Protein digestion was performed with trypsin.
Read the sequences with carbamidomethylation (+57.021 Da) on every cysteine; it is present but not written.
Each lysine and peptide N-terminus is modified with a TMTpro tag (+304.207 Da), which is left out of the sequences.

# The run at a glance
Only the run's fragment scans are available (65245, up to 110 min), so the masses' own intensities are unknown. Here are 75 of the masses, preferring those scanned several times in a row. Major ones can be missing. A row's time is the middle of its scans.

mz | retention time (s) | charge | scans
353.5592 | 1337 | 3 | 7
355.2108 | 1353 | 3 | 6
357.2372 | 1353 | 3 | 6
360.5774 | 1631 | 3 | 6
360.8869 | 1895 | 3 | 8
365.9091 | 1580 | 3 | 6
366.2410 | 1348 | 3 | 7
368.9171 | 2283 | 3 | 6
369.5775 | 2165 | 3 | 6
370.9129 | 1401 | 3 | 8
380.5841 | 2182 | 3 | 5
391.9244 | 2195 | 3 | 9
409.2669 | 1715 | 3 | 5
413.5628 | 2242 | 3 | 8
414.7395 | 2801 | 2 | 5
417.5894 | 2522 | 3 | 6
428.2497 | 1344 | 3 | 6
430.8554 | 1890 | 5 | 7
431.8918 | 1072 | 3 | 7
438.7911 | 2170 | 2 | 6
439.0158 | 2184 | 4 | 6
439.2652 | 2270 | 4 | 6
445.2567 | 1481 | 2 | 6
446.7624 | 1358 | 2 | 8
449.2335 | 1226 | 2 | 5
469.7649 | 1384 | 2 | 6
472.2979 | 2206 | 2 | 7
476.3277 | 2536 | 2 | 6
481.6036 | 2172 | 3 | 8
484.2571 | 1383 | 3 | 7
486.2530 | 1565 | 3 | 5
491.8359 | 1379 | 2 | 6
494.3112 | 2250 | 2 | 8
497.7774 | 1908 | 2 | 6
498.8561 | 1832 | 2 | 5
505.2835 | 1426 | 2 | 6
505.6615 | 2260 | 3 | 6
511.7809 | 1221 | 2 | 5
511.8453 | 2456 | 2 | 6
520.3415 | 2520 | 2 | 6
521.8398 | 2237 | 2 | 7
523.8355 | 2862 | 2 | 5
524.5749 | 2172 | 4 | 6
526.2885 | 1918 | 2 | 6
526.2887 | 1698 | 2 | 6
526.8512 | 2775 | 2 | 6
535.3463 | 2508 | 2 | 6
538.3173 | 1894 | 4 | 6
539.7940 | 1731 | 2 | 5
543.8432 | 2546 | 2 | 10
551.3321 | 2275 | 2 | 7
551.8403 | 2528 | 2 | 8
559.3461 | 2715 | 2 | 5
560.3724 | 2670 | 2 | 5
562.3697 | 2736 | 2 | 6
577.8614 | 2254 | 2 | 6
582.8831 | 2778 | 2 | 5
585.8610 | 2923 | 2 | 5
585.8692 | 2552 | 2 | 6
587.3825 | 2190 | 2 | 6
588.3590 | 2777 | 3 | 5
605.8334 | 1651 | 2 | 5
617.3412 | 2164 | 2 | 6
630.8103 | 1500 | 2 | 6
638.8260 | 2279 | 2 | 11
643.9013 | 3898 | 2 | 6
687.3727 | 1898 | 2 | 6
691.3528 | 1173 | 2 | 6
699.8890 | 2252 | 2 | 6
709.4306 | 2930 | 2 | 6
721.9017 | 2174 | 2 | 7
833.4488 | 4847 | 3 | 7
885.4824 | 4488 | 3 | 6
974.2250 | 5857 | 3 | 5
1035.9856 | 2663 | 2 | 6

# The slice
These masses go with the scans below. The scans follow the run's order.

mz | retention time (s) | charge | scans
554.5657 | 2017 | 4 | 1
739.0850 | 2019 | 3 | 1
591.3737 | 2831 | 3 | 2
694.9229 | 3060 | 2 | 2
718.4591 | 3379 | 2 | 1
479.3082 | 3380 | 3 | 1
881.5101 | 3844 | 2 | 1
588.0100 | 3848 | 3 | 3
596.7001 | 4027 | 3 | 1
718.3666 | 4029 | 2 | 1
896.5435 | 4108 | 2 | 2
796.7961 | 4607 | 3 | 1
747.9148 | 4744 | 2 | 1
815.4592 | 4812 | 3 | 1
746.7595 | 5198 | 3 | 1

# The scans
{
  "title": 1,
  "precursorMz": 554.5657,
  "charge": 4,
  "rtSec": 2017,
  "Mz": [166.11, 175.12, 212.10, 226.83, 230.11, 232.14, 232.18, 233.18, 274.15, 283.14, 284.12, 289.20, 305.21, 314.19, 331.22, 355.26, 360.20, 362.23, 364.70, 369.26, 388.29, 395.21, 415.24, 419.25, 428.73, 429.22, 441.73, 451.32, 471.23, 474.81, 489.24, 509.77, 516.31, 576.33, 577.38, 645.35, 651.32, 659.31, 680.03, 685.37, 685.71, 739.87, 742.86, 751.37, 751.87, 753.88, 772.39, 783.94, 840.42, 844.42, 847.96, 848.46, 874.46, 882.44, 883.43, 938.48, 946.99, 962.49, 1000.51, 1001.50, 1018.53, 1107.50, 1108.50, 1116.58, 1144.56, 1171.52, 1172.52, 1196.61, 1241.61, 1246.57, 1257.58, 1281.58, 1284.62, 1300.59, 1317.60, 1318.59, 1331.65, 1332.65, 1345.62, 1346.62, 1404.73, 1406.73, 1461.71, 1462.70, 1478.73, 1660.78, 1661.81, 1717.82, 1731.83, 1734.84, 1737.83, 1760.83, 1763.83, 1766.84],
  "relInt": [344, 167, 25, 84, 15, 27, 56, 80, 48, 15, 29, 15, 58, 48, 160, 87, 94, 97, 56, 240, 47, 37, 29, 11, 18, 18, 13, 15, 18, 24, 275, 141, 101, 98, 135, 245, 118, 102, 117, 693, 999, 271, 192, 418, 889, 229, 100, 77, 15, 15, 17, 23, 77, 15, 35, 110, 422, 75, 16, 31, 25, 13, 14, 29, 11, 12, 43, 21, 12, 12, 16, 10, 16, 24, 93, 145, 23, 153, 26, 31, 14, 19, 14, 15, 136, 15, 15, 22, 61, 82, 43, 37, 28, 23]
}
Hits:
* KPNACKDEQGR 90%
Peak labels: 489.24 is y4, 739.87 is y10++, 369.26 is b1++, 175.12 is y1, 1478.73 is y10, 360.20 is y3, 305.21 is tag ion, 232.14 is y2, 474.81 is b3++, 1196.61 is y7, 471.23 is y4-H2O, 1462.70 is y10-NH3 isotope, 1461.71 is y10-NH3
Probably mixed in: GPGETQLETDRR (3+, m/z 554.96): 331.22 is y2, 516.31 is b3, 645.35 is b4, 874.46 is b6, 1018.53 is y8, 1116.58 is b8, 1332.65 is b10

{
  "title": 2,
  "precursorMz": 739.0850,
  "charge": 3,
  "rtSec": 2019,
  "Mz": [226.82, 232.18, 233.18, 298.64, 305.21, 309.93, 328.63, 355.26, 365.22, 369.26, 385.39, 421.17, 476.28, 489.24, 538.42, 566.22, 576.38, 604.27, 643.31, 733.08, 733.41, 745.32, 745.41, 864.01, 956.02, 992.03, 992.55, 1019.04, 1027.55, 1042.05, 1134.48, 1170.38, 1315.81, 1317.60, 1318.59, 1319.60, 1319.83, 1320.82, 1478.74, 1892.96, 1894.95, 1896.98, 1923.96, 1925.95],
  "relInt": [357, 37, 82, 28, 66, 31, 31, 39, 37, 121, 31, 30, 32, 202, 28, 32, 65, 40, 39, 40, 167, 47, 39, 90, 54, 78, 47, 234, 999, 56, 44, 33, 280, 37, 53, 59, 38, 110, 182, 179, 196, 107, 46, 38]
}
Same neutral mass as scan 1, in a different charge state and at about the same time. Recurring here: scan 1's b1++, y4 and y10.
Hits:
* KPNACKDEQGR 90%
Peak labels: 489.24 is y4, 1478.74 is y10, 733.41 is precursor-NH3+++, 369.26 is b1++, 864.01 is b7++, 305.21 is tag ion, 992.55 is b9++, 733.08 is precursor-H2O+++, 604.27 is y5

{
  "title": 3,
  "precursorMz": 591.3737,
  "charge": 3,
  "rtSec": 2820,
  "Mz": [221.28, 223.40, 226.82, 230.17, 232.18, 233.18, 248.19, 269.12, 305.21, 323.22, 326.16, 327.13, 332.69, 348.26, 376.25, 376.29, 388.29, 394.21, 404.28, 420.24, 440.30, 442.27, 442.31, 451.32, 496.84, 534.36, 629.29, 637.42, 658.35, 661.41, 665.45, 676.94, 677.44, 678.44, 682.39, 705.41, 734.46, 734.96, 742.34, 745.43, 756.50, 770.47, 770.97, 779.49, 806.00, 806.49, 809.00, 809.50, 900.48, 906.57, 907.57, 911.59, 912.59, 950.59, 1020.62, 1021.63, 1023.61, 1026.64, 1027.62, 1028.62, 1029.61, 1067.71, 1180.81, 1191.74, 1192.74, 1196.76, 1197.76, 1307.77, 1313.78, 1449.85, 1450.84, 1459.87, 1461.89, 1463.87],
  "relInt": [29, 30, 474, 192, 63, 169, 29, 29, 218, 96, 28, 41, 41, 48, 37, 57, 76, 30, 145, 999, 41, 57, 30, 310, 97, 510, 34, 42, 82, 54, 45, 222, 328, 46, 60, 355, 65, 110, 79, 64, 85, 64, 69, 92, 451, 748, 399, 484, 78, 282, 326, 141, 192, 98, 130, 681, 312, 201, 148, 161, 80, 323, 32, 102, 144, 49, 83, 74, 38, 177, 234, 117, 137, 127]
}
Hits:
* N(deam)TAIPSKK 98%
Peak labels: 420.24 is b1, 534.36 is y4++, 705.41 is b4, 677.44 is y7++ isotope, 1067.71 is y4, 451.32 is y1, 676.94 is y7++, 305.21 is tag ion, 442.31 is y2++

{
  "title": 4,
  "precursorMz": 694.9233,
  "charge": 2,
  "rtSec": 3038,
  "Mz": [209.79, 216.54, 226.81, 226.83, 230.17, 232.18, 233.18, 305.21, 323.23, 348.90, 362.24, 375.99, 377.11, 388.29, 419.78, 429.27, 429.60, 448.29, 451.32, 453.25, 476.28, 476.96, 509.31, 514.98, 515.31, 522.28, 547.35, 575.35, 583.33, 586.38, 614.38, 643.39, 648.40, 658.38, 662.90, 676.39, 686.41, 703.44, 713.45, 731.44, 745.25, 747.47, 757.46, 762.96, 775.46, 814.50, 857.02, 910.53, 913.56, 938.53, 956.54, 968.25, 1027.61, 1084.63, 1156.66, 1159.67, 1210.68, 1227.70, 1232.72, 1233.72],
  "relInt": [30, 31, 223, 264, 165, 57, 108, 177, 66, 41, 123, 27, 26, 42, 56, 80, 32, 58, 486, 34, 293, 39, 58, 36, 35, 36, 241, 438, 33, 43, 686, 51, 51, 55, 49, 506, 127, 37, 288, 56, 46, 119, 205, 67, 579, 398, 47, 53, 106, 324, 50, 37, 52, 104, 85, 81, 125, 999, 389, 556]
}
Hits:
* GNVTVYK 99%
Peak labels: 614.38 is y2, 775.46 is b5, 676.39 is b4, 451.32 is y1, 575.35 is b3, 814.50 is y4, 938.53 is b6, 476.28 is b2, 713.45 is y3, 547.35 is a3, 757.46 is b5-H2O, 305.21 is tag ion, 686.41 is precursor-NH3++, 362.24 is b1, 747.47 is a5, 913.56 is y5, 448.29 is a2, 658.38 is b4-H2O, 910.53 is a6, 1027.61 is y6, 648.40 is a4

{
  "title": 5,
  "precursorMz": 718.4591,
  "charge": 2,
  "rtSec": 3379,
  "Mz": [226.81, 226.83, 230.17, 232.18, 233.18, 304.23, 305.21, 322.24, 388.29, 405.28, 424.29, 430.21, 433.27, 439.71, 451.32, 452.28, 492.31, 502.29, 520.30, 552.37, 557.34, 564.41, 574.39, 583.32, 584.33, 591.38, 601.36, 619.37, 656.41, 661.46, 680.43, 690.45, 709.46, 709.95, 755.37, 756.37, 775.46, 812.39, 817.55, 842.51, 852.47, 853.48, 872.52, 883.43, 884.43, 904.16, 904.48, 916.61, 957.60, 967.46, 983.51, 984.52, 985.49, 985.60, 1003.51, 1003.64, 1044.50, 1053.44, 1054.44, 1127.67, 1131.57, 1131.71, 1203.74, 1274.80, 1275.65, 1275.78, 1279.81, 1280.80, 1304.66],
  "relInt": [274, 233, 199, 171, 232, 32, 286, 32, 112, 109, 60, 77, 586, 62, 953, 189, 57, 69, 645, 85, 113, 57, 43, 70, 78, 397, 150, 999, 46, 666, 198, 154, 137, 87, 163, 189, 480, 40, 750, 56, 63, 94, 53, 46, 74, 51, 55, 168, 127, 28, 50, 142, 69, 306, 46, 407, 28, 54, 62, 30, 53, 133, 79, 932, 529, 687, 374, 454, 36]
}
Hits:
* QSVVGPIK 99%
Peak labels: 619.37 is b3, 451.32 is y1, 817.55 is y5, 661.46 is y3, 520.30 is b2, 433.27 is b1, 775.46 is b5, 1003.64 is y7, 591.38 is a3, 985.60 is b7, 305.21 is tag ion, 916.61 is y6, 601.36 is b3-H2O, 709.46 is precursor-H2O++, 957.60 is a7, 405.28 is a1, 709.95 is precursor-NH3++, 502.29 is b2-H2O, 492.31 is a2, 564.41 is y2, 872.52 is b6
Probably mixed in: FMGDGATK (2+, m/z 717.89): 552.37 is y2, 583.32 is b2, 680.43 is y4, 755.37 is b4, 812.39 is b5, 852.47 is y6, 883.43 is b6, 983.51 is y7

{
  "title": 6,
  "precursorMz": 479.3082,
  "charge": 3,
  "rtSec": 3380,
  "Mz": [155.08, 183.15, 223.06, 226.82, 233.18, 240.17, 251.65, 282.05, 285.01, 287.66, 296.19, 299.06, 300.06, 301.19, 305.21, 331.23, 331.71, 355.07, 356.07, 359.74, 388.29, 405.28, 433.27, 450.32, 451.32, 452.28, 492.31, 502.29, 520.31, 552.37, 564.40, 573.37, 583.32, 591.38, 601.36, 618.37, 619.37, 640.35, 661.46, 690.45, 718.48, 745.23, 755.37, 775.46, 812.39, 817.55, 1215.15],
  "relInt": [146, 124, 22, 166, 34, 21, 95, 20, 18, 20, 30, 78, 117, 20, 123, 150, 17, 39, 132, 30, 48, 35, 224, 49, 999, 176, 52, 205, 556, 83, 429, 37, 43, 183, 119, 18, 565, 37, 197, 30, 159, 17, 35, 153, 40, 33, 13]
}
Same neutral mass as scan 5, in a different charge state and at about the same time. The peaks in common include that scan's b1, b2, b3, b5, y1, y2, y3 and y5.
Hits:
* QSVVGPIK 99%
Peak labels: 451.32 is y1, 619.37 is b3, 520.31 is b2, 564.40 is y2, 433.27 is b1, 502.29 is b2-H2O, 661.46 is y3, 591.38 is a3, 718.48 is y4, 775.46 is b5, 331.23 is y3++, 155.08 is int(GP), 305.21 is tag ion, 601.36 is b3-H2O, 492.31 is a2, 405.28 is a1, 817.55 is y5, 359.74 is y4++

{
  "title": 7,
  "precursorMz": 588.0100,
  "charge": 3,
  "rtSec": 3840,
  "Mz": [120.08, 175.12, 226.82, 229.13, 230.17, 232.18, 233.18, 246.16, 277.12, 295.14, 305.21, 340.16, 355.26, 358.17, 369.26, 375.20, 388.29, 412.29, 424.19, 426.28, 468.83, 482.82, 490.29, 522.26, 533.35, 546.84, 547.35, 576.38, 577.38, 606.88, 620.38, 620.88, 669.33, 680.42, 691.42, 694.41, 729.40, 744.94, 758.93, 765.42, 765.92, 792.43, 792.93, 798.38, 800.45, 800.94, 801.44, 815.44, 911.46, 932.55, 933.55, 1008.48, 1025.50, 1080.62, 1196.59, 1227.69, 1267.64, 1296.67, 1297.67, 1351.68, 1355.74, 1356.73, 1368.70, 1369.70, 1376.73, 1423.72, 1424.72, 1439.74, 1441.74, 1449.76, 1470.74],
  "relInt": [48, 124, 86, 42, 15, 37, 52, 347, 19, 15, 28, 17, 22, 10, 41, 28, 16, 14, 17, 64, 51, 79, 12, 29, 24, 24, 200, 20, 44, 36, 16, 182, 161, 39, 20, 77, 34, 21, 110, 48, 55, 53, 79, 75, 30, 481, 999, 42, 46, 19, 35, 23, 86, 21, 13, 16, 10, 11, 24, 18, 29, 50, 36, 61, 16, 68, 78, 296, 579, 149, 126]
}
Hits:
* KNIEFFEAR 99%
Peak labels: 246.16 is y2, 547.35 is b4++, 620.88 is b5++, 669.33 is y5, 175.12 is y1, 758.93 is b7++, 1025.50 is y8, 482.82 is b3++, 694.41 is b6++, 798.38 is y6, 426.28 is b2++, 120.08 is imm. F, 911.46 is y7, 229.13 is y2-NH3, 369.26 is b1++, 522.26 is y4, 375.20 is y3, 305.21 is tag ion, 1008.48 is y8-NH3, 424.19 is int(EFF), 358.17 is y3-NH3

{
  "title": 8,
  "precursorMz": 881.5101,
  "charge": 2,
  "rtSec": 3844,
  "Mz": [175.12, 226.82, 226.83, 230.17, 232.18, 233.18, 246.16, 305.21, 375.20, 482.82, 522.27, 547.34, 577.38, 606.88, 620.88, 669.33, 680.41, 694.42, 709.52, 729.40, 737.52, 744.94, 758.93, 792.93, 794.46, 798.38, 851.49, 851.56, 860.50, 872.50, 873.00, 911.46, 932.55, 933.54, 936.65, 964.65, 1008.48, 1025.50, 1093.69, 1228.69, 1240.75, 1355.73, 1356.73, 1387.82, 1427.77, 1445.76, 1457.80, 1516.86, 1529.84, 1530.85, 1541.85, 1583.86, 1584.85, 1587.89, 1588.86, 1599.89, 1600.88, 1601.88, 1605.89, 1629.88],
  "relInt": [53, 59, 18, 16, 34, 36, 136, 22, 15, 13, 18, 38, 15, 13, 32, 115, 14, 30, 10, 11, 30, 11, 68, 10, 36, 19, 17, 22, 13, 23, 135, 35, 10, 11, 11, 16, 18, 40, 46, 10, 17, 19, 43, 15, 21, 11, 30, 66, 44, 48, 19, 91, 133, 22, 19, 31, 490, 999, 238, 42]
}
The same neutral mass as scan 7, at another charge and at about the same time. The peaks in common include that scan's y1, y2, y3, y4, y5, y6, y7 and y8.
Hits:
* KNIEFFEAR 99%
Peak labels: 246.16 is y2, 873.00 is precursor-NH3++, 669.33 is y5, 758.93 is b7++, 1516.86 is b7, 175.12 is y1, 1093.69 is b4, 1025.50 is y8, 547.34 is b4++, 794.46 is b8++, 911.46 is y7, 620.88 is b5++, 737.52 is b1, 694.42 is b6++, 872.50 is precursor-H2O++, 1587.89 is b8, 305.21 is tag ion, 851.56 is b2, 798.38 is y6, 1008.48 is y8-NH3, 522.27 is y4, 1240.75 is b5, 964.65 is b3, 375.20 is y3, 1387.82 is b6, 936.65 is a3, 709.52 is a1

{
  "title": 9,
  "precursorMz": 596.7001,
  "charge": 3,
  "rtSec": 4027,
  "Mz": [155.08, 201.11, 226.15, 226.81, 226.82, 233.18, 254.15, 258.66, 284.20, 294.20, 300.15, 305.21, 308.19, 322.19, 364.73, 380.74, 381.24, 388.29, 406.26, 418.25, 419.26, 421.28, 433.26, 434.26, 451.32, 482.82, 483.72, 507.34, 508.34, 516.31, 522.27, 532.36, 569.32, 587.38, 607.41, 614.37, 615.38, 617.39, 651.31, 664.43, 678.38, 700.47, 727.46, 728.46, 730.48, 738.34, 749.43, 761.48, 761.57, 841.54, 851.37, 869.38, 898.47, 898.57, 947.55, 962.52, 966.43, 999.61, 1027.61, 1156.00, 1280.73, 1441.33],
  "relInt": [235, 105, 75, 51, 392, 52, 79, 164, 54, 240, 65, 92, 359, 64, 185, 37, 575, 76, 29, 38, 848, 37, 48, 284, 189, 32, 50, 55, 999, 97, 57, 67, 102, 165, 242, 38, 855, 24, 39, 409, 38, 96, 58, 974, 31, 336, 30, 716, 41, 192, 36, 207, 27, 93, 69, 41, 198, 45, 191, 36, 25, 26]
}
Hits:
* NPVLIGEPGVGK 99%
Peak labels: 508.34 is y2, 728.46 is b4, 615.38 is b3, 419.26 is b1, 761.48 is y5, 381.24 is y5++, 664.43 is y4, 607.41 is y3, 155.08 is int(PG), 841.54 is b5, 1027.61 is b7, 451.32 is y1, 587.38 is a3, 516.31 is b2, 700.47 is a4, 898.57 is b6, 305.21 is tag ion, 254.15 is int(PGV), 947.55 is y7, 300.15 is int(IGE), 284.20 is int(LIG), 999.61 is a7

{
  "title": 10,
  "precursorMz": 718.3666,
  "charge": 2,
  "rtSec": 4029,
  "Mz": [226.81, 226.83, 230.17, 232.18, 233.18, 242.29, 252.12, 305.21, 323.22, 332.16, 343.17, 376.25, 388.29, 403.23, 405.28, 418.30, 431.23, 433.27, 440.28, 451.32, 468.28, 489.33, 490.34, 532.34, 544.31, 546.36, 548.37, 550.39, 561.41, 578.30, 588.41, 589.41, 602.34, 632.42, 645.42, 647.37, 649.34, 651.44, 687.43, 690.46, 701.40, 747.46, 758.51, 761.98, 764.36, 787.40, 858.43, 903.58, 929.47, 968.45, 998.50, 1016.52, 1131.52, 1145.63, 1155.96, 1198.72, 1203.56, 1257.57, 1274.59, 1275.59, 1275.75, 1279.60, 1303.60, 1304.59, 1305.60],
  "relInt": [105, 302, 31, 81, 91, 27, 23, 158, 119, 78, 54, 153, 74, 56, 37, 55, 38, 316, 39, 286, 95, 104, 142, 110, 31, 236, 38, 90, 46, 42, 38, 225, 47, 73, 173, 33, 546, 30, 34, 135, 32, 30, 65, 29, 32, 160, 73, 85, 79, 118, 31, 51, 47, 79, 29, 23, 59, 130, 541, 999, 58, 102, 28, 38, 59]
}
Hits:
* YGFDAAFGGAR 99%
Peak labels: 649.34 is y7, 787.40 is b4, 305.21 is tag ion, 968.45 is y10, 468.28 is b1, 929.47 is b6, 858.43 is b5, 343.17 is y4-NH3, 578.30 is y6, 440.28 is a1, 764.36 is y8

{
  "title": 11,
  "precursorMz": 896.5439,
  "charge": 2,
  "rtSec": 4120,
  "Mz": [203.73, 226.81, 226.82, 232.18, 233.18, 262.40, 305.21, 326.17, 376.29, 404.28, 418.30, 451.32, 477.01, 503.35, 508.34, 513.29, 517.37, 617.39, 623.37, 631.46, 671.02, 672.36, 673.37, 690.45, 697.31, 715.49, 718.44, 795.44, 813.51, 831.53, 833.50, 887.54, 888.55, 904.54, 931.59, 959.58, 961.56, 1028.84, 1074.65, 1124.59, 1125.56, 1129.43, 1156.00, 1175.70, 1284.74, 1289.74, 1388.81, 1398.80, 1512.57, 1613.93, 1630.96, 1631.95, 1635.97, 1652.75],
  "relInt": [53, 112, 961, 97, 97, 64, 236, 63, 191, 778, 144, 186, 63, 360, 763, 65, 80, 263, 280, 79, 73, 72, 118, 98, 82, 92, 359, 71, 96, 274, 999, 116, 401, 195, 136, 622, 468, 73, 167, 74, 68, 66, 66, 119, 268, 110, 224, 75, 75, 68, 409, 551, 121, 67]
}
Hits:
* VVNTLGAPIDGK 99%
Peak labels: 833.50 is y5, 404.28 is b1, 508.34 is y2, 959.58 is b7, 961.56 is y7, 888.55 is b6, 503.35 is b2, 718.44 is b4, 623.37 is y3, 831.53 is b5, 1284.74 is b10, 617.39 is b3, 305.21 is tag ion, 1388.81 is y11, 904.54 is y6, 376.29 is a1, 451.32 is y1, 1074.65 is y8, 931.59 is a7, 1175.70 is y9, 887.54 is precursor-H2O++, 1289.74 is y10, 690.45 is a4, 813.51 is b5-H2O, 326.17 is int(PID)

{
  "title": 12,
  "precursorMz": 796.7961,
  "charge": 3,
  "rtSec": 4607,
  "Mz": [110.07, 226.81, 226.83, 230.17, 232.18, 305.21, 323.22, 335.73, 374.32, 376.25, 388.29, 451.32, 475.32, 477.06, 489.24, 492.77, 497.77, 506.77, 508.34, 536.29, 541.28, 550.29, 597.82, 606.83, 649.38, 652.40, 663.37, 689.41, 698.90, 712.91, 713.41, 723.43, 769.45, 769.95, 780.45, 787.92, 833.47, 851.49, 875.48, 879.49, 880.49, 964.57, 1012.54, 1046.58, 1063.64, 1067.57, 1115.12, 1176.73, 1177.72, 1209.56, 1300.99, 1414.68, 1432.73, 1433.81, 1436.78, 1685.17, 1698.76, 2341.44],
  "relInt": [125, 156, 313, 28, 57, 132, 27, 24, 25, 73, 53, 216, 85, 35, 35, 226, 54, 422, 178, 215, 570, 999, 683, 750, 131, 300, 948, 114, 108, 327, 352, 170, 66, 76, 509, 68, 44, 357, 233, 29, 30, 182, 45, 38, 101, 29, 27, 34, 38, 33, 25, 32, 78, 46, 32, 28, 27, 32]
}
Hits: unknown

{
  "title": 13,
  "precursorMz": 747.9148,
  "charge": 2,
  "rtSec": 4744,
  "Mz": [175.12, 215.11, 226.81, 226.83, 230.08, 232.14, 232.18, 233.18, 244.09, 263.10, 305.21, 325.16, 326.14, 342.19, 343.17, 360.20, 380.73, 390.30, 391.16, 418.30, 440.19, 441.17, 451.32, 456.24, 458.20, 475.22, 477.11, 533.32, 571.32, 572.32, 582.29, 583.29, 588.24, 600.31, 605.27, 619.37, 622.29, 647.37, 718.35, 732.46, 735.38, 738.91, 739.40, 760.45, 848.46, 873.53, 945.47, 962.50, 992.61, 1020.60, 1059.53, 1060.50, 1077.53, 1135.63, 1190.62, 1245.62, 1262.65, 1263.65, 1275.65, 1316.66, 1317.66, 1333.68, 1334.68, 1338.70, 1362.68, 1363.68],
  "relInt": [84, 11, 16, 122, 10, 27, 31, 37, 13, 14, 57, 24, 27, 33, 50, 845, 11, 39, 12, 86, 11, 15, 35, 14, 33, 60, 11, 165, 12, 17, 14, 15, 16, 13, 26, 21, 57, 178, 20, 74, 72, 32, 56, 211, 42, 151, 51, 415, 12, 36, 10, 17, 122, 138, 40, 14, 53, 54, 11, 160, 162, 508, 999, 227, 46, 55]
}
Hits:
* LDNILFDQGR 99%
Peak labels: 360.20 is y3, 962.50 is y8, 760.45 is b4, 647.37 is b3, 533.32 is b2, 873.53 is b5, 1135.63 is b7, 1077.53 is y9, 418.30 is b1, 175.12 is y1, 732.46 is a4, 735.38 is y6, 475.22 is y4, 305.21 is tag ion, 622.29 is y5, 739.40 is precursor-NH3++, 945.47 is y8-NH3, 343.17 is y3-NH3, 848.46 is y7, 390.30 is a1, 1020.60 is b6, 342.19 is y3-H2O, 458.20 is y4-NH3, 738.91 is precursor-H2O++, 232.14 is y2, 605.27 is y5-NH3, 619.37 is a3, 718.35 is y6-NH3, 1060.50 is y9-NH3, 263.10 is int(FD), 456.24 is int(DNIL), 244.09 is int(DQ), 992.61 is a6, 391.16 is int(FDQ), 215.11 is y2-NH3, 1059.53 is y9-H2O, 230.08 is int(DN)

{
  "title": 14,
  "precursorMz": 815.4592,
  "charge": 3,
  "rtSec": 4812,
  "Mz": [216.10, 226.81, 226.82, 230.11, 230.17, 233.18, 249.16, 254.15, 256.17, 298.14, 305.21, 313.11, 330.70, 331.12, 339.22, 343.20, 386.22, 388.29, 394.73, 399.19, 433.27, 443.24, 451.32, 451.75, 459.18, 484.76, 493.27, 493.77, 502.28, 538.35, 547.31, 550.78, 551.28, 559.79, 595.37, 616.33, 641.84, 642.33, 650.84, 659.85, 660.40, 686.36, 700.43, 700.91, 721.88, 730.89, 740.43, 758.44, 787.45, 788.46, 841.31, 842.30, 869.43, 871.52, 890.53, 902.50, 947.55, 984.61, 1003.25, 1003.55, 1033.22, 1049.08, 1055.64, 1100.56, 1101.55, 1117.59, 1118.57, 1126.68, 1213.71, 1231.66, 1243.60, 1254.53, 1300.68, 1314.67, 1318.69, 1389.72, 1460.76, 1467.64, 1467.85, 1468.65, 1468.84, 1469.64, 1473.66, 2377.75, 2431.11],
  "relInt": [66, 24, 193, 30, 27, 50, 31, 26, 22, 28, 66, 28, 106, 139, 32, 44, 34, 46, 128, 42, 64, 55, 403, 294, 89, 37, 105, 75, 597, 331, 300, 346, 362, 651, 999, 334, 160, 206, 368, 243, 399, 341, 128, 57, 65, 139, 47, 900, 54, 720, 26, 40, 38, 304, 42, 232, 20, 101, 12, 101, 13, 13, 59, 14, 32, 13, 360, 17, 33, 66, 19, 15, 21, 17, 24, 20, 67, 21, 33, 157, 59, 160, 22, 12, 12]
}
Hits:
* GANLQNTDLSAALLYGSK 99%
Peak labels: 595.37 is y3, 758.44 is y4, 788.46 is b5, 451.32 is y1, 660.40 is b4, 1118.57 is b8, 538.35 is y2, 871.52 is y5, 547.31 is b3, 902.50 is b6, 331.12 is int(NTD), 1003.55 is b7, 984.61 is y6, 459.18 is int(QNTD), 1460.76 is b12, 216.10 is int(NT), 1231.66 is b9, 305.21 is tag ion, 433.27 is b2, 1055.64 is y7, 740.43 is y4-H2O, 343.20 is int(LSAA), 1213.71 is y9, 1101.55 is b8-NH3, 230.11 is int(SAA), 313.11 is int(NTD-H2O), 1318.69 is b10, 256.17 is int(AAL), 1300.68 is b10-H2O, 1389.72 is b11, 1126.68 is y8, 1100.56 is b8-H2O

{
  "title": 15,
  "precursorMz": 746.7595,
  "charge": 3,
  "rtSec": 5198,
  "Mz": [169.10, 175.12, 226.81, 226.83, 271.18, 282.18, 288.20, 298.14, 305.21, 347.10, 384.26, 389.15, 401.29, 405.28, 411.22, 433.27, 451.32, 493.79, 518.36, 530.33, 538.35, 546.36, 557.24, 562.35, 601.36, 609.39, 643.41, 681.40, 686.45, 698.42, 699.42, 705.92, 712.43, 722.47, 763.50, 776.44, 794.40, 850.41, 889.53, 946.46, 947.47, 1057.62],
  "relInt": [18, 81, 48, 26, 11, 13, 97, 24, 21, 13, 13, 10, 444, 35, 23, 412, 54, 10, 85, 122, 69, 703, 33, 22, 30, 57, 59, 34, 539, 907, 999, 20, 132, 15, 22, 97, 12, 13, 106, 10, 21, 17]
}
Hits:
* GTVVDIPALCDALASK 90%
Peak labels: 889.53 is b6, 776.44 is b5, 538.35 is y2, 643.41 is b4-H2O, 609.39 is y3, 451.32 is y1, 562.35 is b3, 305.21 is tag ion, 1057.62 is b8, 722.47 is y4

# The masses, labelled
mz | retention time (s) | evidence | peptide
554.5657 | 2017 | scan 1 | KPNACKDEQGR
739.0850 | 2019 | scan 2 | KPNACKDEQGR
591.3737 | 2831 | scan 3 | N(deam)TAIPSKK
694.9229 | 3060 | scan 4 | GNVTVYK
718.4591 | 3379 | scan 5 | QSVVGPIK
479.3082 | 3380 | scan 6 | QSVVGPIK
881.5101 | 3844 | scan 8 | KNIEFFEAR
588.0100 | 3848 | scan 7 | KNIEFFEAR
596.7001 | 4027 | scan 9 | NPVLIGEPGVGK
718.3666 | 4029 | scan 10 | YGFDAAFGGAR
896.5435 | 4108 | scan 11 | VVNTLGAPIDGK
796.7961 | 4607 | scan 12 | unassigned
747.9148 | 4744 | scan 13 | LDNILFDQGR
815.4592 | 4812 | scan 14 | GANLQNTDLSAALLYGSK
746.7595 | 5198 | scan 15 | GTVVDIPALCDALASK